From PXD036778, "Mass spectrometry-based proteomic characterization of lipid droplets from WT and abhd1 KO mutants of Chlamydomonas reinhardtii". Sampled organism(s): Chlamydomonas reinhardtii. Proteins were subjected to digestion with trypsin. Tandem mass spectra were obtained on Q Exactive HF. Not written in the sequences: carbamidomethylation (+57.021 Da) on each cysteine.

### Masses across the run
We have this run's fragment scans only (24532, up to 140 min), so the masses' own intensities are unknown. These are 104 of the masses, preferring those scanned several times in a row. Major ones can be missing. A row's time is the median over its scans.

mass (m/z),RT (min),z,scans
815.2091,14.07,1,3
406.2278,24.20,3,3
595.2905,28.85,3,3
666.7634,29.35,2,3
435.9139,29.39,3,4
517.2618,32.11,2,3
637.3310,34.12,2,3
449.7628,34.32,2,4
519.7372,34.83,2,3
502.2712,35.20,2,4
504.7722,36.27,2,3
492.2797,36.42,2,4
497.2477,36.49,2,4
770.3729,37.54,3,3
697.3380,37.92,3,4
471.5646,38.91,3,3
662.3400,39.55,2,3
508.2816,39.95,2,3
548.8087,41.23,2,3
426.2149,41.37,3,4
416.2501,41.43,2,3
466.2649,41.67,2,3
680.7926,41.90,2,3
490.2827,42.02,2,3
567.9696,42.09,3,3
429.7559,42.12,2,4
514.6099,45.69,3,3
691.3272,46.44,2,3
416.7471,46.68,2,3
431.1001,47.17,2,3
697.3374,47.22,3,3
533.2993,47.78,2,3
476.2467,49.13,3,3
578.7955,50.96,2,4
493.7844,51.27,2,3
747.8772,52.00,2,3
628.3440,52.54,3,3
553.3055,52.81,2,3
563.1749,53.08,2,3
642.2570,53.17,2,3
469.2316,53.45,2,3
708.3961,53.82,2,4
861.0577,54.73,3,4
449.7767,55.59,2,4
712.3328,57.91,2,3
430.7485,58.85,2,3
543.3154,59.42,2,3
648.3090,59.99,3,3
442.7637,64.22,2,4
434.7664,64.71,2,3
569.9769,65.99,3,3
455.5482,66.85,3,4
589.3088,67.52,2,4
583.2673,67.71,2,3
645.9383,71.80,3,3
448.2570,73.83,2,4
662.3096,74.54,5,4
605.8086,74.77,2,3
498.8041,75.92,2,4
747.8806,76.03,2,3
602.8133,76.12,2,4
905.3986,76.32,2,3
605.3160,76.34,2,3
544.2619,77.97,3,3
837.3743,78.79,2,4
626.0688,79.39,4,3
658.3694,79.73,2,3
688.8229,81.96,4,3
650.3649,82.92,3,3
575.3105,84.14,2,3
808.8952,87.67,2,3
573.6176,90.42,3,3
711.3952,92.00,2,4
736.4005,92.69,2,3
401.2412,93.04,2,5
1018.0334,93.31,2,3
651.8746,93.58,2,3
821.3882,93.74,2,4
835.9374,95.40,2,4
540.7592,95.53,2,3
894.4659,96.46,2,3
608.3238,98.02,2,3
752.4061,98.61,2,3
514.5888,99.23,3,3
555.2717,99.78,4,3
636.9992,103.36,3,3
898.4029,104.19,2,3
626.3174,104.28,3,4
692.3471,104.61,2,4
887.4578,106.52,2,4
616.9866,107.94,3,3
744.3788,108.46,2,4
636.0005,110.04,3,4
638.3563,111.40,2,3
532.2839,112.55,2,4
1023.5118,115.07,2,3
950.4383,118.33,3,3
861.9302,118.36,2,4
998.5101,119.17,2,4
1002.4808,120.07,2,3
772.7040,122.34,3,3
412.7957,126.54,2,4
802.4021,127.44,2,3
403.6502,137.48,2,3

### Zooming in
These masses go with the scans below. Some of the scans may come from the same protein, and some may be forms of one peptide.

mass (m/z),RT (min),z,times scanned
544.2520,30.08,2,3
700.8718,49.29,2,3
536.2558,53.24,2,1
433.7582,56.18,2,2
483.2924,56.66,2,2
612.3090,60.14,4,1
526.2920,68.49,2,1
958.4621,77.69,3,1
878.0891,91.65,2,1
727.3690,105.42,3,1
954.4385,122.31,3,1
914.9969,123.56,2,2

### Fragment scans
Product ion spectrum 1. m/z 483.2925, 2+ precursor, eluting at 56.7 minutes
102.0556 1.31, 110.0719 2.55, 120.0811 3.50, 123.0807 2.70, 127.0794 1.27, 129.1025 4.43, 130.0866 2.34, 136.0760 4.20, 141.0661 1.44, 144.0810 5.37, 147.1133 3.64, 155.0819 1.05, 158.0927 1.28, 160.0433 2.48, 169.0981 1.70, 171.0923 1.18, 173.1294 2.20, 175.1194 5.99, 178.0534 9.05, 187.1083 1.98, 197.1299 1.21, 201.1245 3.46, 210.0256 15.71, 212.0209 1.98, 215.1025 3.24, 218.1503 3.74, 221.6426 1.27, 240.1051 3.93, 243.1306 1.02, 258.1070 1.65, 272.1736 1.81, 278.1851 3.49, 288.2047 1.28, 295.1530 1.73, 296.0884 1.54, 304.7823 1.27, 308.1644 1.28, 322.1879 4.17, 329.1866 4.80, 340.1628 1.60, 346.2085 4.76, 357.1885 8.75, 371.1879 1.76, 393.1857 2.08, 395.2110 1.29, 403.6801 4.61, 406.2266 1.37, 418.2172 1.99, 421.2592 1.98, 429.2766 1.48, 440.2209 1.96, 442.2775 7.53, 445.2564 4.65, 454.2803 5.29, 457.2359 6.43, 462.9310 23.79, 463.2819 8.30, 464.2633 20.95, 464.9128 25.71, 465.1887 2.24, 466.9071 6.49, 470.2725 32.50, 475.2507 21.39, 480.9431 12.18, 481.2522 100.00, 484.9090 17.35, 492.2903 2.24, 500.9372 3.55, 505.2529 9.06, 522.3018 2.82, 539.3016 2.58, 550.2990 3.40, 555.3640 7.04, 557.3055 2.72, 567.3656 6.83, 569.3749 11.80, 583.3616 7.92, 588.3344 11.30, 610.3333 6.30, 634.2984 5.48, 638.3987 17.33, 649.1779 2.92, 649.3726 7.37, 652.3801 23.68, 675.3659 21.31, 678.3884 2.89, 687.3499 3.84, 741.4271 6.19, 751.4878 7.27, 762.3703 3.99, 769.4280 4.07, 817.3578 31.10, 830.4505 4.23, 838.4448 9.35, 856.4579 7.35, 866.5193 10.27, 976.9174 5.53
Potential peptides:
* VDLALHVAK (90%)
Identified fragments: immonium H at 110.0719; y1-H2O at 129.1025; y1-NH3 at 130.0866; y1 at 147.1133; a2 at 187.1083; y2-NH3 at 201.1245; b2 at 215.1025; y2 at 218.1503; y4 at 454.2803; y5 at 567.3656; y6 at 638.3987; b6 at 649.3726; y7 at 751.4878; y8 at 866.5193

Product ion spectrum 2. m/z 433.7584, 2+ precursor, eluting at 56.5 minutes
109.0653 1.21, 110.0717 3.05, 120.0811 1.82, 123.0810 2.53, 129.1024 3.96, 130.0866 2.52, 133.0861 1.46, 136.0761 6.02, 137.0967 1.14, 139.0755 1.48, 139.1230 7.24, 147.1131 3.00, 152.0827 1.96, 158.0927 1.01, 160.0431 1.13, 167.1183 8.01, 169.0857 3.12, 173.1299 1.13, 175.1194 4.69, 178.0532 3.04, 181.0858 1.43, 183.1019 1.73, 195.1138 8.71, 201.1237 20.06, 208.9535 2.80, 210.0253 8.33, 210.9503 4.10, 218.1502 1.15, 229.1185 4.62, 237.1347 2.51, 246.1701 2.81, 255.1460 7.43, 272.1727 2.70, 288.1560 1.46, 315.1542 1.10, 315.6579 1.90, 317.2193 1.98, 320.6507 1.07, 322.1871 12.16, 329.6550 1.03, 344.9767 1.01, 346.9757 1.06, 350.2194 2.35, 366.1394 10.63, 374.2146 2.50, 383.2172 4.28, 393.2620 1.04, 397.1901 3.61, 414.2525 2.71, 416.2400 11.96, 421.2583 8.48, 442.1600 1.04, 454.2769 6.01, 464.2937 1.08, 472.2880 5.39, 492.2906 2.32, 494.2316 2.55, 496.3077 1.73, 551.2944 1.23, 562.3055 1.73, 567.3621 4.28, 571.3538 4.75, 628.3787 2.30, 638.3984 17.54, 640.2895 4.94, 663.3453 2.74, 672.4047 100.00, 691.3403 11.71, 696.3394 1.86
Against scan 1, this peptide measures about 99.07 Da lighter. Shared peaks include that scan's y1, y2, y4, y5 and y6.
Potential peptides:
* DLALHVAK (90%)
Identified fragments: immonium H at 110.0717; y1-H2O at 129.1024; y1-NH3 at 130.0866; y1 at 147.1131; a2 at 201.1237; y2 at 218.1502; b2 at 229.1185; y3 at 317.2193; y4 at 454.2769; y5 at 567.3621; y6 at 638.3984

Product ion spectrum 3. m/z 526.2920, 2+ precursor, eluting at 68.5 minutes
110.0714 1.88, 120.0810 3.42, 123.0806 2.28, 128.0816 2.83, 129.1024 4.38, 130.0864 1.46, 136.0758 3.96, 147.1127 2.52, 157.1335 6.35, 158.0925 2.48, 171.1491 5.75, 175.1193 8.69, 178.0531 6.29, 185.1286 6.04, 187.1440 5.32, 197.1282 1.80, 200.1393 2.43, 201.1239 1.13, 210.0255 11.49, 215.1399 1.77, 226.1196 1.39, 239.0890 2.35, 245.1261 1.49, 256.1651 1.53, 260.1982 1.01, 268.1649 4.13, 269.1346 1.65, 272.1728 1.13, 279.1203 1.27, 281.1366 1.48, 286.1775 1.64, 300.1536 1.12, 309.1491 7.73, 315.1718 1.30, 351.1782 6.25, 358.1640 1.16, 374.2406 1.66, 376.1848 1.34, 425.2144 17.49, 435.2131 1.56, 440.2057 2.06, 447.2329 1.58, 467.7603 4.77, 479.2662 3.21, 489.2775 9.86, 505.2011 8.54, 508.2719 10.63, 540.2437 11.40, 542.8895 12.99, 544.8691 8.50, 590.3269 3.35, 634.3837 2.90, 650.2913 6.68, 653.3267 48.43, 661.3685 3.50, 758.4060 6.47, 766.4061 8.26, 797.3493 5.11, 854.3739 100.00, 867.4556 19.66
Potential peptides:
* LATIIDYSR (99%)
Identified fragments: immonium Y at 136.0758; a2 at 157.1335; y1-NH3 at 158.0925; y1 at 175.1193; b2 at 185.1286; y2-NH3 at 245.1261; b3-H2O at 268.1649; b3 at 286.1775; y3 at 425.2144; y4 at 540.2437; y5 at 653.3267; y6 at 766.4061; y7 at 867.4556

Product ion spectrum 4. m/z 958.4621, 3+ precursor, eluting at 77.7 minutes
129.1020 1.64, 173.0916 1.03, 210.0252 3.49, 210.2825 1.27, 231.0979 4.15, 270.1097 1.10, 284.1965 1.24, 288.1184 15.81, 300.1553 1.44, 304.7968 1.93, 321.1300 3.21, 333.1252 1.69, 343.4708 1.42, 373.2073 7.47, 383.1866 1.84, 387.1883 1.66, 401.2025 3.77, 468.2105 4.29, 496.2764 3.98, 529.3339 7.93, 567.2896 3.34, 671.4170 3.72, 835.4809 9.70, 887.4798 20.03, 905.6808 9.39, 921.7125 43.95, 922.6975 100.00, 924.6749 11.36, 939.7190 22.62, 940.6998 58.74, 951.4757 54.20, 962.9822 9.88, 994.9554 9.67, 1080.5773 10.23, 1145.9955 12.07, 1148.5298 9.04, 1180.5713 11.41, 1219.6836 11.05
Potential peptides:
* TEGLLASDVSCDTGSVTTKPSVTVSM[Oxidation]SK (90%)
Identified fragments: y1-H2O at 129.1020; b2 at 231.0979; b3-H2O at 270.1097; internal GLL at 284.1965; b3 at 288.1184; internal EGL at 300.1553; a4 at 373.2073; b4-H2O at 383.1866; internal LASD at 387.1883; b4 at 401.2025; y4 at 468.2105; b5-H2O at 496.2764; y5 at 567.2896; y9-CH4SO at 887.4798; y9 at 951.4757; y23^2 at 1180.5713

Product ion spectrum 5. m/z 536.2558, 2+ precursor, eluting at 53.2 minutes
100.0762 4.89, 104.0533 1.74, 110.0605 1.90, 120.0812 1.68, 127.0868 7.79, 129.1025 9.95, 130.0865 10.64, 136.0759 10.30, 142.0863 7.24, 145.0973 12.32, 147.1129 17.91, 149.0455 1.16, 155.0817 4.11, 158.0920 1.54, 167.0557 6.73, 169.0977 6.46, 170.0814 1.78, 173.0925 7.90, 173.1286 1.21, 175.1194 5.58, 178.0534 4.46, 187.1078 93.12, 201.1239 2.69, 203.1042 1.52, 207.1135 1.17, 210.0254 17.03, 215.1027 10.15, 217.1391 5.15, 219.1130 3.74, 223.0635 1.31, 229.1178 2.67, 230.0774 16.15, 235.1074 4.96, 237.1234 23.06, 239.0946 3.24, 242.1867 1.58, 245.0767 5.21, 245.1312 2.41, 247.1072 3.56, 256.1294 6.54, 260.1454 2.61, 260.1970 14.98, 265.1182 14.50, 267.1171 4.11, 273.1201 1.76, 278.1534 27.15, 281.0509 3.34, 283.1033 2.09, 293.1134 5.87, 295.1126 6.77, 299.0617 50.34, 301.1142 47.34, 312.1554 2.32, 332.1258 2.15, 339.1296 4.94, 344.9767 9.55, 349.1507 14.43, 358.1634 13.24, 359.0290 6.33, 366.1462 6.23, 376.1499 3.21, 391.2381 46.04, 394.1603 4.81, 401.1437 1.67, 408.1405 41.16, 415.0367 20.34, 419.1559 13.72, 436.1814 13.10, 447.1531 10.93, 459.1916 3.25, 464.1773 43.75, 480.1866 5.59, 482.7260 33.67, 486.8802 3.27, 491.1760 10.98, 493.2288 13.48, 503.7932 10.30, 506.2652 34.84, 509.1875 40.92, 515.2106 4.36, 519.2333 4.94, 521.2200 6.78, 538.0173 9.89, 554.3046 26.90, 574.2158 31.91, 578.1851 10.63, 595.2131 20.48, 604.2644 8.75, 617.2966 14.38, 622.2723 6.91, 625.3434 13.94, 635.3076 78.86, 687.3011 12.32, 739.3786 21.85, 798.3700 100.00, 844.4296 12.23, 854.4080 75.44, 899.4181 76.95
Potential peptides:
* ATTYEDIMK (99%)
Identified fragments: immonium M at 104.0533; y1-H2O at 129.1025; y1-NH3 at 130.0865; immonium Y at 136.0759; a2 at 145.0973; y1 at 147.1129; b2-H2O at 155.0817; b2 at 173.0925; b3-H2O at 256.1294; y2-H2O at 260.1454; y2 at 278.1534; internal EDI at 358.1634; internal TYE-H2O at 376.1499; y3 at 391.2381; internal TYE at 394.1603; internal YED at 408.1405; y4 at 506.2652; internal TYED at 509.1875; y5-H2O at 617.2966; y5 at 635.3076; y6 at 798.3700; y7 at 899.4181
Further peaks fit a co-eluting peptide: DVDNAYMIK/2 at m/z 534.75, with b2 at 215.1027; y2 at 260.1970; b5 at 515.2106; y4 at 554.3046; y6 at 739.3786; y7 at 854.4080

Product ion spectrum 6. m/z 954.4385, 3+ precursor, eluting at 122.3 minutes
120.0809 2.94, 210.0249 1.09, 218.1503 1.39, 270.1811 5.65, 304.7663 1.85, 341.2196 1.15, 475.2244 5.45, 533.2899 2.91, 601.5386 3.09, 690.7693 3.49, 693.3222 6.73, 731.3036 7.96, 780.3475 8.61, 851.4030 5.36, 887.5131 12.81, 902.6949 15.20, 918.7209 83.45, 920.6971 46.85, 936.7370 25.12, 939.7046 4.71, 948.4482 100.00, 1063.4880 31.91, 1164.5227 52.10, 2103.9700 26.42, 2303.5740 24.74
Potential peptides:
* GVLAYTDEDVVSSDFVTDPASCTVDAK (90%)
Identified fragments: immonium F at 120.0809; y2 at 218.1503; b3 at 270.1811; b4 at 341.2196; y5 at 533.2899; y6 at 693.3222; y7 at 780.3475; y8 at 851.4030; y9 at 948.4482; b10 at 1063.4880; y11 at 1164.5227

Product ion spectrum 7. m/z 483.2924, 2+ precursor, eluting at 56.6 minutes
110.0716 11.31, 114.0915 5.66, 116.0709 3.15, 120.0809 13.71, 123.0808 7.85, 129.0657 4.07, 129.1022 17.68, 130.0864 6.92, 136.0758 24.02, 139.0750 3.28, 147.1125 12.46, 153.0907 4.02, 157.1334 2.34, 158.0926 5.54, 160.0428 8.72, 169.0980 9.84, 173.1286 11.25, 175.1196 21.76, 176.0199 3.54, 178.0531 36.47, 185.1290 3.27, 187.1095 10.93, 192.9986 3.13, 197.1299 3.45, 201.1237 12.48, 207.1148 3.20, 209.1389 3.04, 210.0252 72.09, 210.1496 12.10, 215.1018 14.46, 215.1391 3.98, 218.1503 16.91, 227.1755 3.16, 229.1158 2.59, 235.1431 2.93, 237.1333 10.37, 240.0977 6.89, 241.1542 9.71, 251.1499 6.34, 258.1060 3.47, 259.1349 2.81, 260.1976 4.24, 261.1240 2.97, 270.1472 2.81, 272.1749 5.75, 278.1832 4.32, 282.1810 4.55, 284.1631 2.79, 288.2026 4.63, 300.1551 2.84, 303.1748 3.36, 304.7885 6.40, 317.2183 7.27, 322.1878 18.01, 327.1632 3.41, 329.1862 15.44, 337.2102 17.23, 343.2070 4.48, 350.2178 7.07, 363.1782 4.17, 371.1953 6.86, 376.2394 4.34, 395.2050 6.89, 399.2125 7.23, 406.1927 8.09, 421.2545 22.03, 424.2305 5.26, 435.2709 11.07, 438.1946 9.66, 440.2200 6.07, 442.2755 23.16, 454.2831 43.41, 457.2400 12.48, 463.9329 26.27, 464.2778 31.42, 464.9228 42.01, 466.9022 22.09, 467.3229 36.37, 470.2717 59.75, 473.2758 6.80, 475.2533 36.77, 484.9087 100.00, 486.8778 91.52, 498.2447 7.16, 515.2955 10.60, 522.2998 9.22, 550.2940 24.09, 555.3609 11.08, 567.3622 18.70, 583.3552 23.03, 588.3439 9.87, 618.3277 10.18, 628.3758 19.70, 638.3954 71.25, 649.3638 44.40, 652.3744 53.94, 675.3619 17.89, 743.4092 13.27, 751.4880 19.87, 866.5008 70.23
The same precursor as scan 1 and at about the same time. The peaks in common include that scan's b6, y1, y2, y4, y5, y6, y7 and y8.
Potential peptides:
* VDLALHVAK (99%)
Identified fragments: immonium H at 110.0716; y1-H2O at 129.1022; y1-NH3 at 130.0864; y1 at 147.1125; a2 at 187.1095; y2-NH3 at 201.1237; b2 at 215.1018; y2 at 218.1503; internal DLA at 300.1551; y3 at 317.2183; internal ALH at 322.1878; internal LHV at 350.2178; y7^2 at 376.2394; internal ALHV at 421.2545; internal LALH at 435.2709; y4 at 454.2831; y5 at 567.3622; y6 at 638.3954; b6 at 649.3638; y7 at 751.4880; y8 at 866.5008

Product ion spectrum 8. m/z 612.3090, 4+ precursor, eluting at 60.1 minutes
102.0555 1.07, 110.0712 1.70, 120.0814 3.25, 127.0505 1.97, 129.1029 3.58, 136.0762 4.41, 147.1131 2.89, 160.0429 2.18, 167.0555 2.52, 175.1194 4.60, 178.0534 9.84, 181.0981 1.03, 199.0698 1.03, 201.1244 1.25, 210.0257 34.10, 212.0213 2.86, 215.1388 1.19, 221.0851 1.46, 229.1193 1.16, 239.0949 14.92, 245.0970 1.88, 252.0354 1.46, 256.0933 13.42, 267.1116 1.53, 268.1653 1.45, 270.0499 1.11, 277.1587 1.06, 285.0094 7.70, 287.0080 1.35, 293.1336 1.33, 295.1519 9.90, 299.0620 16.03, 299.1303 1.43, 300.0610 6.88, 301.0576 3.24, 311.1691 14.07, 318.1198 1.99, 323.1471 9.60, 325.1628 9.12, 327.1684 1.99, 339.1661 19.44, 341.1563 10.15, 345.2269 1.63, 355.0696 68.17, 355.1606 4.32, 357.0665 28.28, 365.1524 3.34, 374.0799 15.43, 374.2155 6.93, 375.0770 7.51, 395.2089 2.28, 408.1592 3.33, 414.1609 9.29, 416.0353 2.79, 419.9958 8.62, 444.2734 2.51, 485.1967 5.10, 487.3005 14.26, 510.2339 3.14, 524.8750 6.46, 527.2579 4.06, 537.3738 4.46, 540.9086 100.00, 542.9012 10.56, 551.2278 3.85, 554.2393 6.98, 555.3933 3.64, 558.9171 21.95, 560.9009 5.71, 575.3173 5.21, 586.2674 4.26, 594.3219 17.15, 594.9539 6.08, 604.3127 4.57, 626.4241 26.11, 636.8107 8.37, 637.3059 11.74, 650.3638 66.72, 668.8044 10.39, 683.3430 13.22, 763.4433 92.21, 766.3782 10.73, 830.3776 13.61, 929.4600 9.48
Potential peptides:
* KVIITAPSNDAPM[Oxidation]YVM[Oxidation]GVNHEK (90%)
Identified fragments: immonium E at 102.0555; immonium H at 110.0712; y1-H2O at 129.1029; immonium Y at 136.0762; y1 at 147.1131; y3-H2O at 395.2089; y4-NH3 at 510.2339; y4 at 527.2579; b5-H2O at 537.3738; b5 at 555.3933; b6 at 626.4241; y11-CH4SO^2 at 636.8107; y11^2 at 668.8044; y6 at 683.3430; y7 at 830.3776; y8 at 929.4600

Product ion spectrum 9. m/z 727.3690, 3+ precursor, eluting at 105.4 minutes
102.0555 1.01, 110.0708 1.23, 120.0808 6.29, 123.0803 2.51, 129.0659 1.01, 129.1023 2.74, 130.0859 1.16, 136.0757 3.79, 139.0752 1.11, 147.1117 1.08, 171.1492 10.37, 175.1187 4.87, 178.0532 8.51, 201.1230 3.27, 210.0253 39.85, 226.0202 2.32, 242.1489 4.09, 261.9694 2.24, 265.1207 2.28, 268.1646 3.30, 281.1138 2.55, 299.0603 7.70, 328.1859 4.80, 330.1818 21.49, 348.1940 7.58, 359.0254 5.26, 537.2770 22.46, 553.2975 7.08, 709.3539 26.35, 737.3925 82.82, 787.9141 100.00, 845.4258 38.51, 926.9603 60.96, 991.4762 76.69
Potential peptides:
* VVEYDTPSALLSRPDSAFGR (90%)
Identified fragments: immonium E at 102.0555; immonium F at 120.0808; immonium Y at 136.0757; a2 at 171.1492; y1 at 175.1187; internal LS at 201.1230; b3 at 328.1859; y5 at 537.2770; y14^2 at 737.3925; y15^2 at 787.9141; y16^2 at 845.4258; y17^2 at 926.9603; y18^2 at 991.4762

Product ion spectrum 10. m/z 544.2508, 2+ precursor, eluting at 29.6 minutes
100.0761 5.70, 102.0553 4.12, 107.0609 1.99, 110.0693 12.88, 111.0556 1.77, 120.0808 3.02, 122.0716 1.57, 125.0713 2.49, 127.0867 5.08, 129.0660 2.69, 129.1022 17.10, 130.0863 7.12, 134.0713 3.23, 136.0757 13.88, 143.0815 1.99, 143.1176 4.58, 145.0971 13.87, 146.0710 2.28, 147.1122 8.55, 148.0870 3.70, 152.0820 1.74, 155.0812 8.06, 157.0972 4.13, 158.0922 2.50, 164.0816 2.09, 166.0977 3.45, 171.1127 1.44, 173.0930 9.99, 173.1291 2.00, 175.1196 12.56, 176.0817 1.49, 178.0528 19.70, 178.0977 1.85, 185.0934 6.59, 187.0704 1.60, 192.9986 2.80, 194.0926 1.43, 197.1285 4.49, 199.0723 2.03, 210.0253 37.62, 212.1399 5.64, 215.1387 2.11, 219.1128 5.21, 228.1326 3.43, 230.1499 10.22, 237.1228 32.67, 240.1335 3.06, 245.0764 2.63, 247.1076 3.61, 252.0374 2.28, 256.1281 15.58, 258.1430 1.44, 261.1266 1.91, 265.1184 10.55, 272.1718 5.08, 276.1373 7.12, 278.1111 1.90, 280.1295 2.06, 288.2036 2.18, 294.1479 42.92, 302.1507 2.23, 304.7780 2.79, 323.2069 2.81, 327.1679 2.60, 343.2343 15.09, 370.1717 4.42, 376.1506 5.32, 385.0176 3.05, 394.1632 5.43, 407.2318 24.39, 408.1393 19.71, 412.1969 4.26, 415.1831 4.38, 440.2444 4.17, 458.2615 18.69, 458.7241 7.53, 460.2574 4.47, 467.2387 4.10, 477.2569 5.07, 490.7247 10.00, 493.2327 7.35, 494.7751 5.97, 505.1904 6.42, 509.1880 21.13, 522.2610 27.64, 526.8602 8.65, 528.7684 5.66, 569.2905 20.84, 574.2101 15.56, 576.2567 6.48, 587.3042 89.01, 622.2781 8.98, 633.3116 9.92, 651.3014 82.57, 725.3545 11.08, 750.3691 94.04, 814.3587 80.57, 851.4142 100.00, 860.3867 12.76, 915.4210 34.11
Against scan 5, this peptide measures about 15.99 Da heavier. Recurring here: that scan's b2 and y1. Moved by the same mass: that scan's y2 to 294.1479, y3 to 407.2318, y4 to 522.2610, y5 to 651.3014, y6 to 814.3587.
Potential peptides:
* ATTYEDIM[Oxidation]K (99%)
Identified fragments: immonium E at 102.0553; y1-H2O at 129.1022; y1-NH3 at 130.0863; immonium Y at 136.0757; a2 at 145.0971; y1 at 147.1122; b2-H2O at 155.0812; b2 at 173.0930; y2-CH4SO at 230.1499; b3-H2O at 256.1281; y2-H2O at 276.1373; y2 at 294.1479; y3-CH4SO at 343.2343; internal DIM[Oxidation] at 376.1506; internal TYE at 394.1632; y3 at 407.2318; internal YED at 408.1393; y4-CH4SO at 458.2615; internal TYED at 509.1880; y4 at 522.2610; y5-CH4SO at 587.3042; y5 at 651.3014; y6-CH4SO at 750.3691; y6 at 814.3587; y7-CH4SO at 851.4142; y7 at 915.4210

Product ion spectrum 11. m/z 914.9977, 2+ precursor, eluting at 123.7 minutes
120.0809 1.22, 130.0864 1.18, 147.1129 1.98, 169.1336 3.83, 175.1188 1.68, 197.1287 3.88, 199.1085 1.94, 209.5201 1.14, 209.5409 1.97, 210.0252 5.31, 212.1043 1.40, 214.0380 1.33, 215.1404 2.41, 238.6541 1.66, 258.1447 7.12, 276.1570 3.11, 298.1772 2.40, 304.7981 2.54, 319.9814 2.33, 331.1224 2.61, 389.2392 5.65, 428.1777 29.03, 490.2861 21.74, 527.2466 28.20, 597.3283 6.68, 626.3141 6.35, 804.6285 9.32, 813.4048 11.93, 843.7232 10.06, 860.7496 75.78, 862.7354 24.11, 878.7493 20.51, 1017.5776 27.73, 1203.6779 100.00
Potential peptides:
* VPTNDVSVVDLTVTLEK (99%)
Identified fragments: y1-NH3 at 130.0864; y1 at 147.1129; a2 at 169.1336; b2 at 197.1287; internal PT at 199.1085; internal LT at 215.1404; y2-H2O at 258.1447; y2 at 276.1570; b3 at 298.1772; internal TND at 331.1224; y3 at 389.2392; internal PTND at 428.1777; y4 at 490.2861; b5 at 527.2466; b6 at 626.3141; y9 at 1017.5776; y11 at 1203.6779

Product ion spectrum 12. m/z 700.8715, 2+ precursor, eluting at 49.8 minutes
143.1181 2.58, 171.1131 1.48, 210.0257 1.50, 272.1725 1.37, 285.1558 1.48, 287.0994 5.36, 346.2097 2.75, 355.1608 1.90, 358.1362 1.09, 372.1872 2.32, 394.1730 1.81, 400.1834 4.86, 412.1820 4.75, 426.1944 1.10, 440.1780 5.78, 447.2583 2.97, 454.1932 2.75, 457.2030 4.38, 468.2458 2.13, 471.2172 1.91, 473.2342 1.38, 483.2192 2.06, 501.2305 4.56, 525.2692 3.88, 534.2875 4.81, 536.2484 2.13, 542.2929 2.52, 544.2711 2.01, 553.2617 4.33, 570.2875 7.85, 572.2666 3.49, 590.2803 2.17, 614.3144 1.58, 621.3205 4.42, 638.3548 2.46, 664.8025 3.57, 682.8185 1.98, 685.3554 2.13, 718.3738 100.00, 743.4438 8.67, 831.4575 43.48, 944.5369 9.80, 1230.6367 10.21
Potential peptides:
* AVN[Deamidated]GNIIPSSTGAAK (75%)
* AVNGN[Deamidated]IIPSSTGAAK (20%)
The doubt is over which residue is modified.
Identified fragments for the first candidate: a2 at 143.1181; b2 at 171.1131; internal GNI at 285.1558; internal N[Deamidated]GN at 287.0994; y4 at 346.2097; internal N[Deamidated]GNI at 400.1834; b5-NH3 at 440.1780; y5 at 447.2583; b5 at 457.2030; internal PSSTGA at 501.2305; y6 at 534.2875; a6 at 542.2929; b6-NH3 at 553.2617; b6 at 570.2875; y7 at 621.3205; y8 at 718.3738; y9 at 831.4575; y10 at 944.5369; y13 at 1230.6367

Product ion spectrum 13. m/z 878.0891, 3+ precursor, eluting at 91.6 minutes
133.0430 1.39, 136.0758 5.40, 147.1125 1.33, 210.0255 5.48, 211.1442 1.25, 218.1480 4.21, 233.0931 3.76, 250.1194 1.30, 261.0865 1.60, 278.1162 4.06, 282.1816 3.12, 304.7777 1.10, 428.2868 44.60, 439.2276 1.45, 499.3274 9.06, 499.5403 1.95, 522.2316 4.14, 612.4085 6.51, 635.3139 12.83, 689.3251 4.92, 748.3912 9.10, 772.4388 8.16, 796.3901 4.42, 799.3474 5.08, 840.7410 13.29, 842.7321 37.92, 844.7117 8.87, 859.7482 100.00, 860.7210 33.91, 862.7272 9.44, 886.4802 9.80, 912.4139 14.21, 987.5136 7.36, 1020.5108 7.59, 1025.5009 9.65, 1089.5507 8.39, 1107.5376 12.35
Potential peptides:
* YNPATDHIISNASCTTNCLAPLAK (99%)
Identified fragments: immonium C(cam) at 133.0430; immonium Y at 136.0758; y1 at 147.1125; y2 at 218.1480; a2 at 250.1194; b2-NH3 at 261.0865; b2 at 278.1162; internal LAP at 282.1816; y4 at 428.2868; y5 at 499.3274; internal PATDH at 522.2316; y6 at 612.4085; internal PATDHI at 635.3139; y7 at 772.4388; b7 at 799.3474; y8 at 886.4802; b8 at 912.4139; y9 at 987.5136; b9 at 1025.5009

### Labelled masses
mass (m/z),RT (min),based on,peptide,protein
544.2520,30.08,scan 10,ATTYEDIM[Oxidation]K,GAPC
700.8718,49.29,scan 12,AVN[Deamidated]GNIIPSSTGAAK (site uncertain),GAPC
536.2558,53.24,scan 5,ATTYEDIMK,GAPC
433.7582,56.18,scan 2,DLALHVAK,GAPC
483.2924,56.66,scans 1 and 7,VDLALHVAK,GAPC
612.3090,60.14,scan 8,KVIITAPSNDAPM[Oxidation]YVM[Oxidation]GVNHEK,GAPC
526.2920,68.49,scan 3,LATIIDYSR,Uncharacterized protein (A0A2K3DUU4)
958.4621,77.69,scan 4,TEGLLASDVSCDTGSVTTKPSVTVSM[Oxidation]SK,Uncharacterized protein (A0A2K3DJ22)
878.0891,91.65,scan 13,YNPATDHIISNASCTTNCLAPLAK,GAPC
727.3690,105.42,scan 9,VVEYDTPSALLSRPDSAFGR,Uncharacterized protein (A0A2K3DUU4)
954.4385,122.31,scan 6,GVLAYTDEDVVSSDFVTDPASCTVDAK,GAPC
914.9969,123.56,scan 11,VPTNDVSVVDLTVTLEK,GAPC

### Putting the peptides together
- Scans 1, 2, 5, 6, 7, 8, 10, 11, 12 and 13: 8 peptides of Glyceraldehyde-3-phosphate dehydrogenase, cytosolic (GAPC, P49644). These scans cover residues 119-164, 203-217, 237-262, 274-300 and 327-335 of its 341 residues.
- Scans 3 and 9: 2 peptides of Uncharacterized protein (CHLRE_04g228650v5, A0A2K3DUU4). These scans cover residues 1627-1635 and 1644-1663 of its 1982 residues.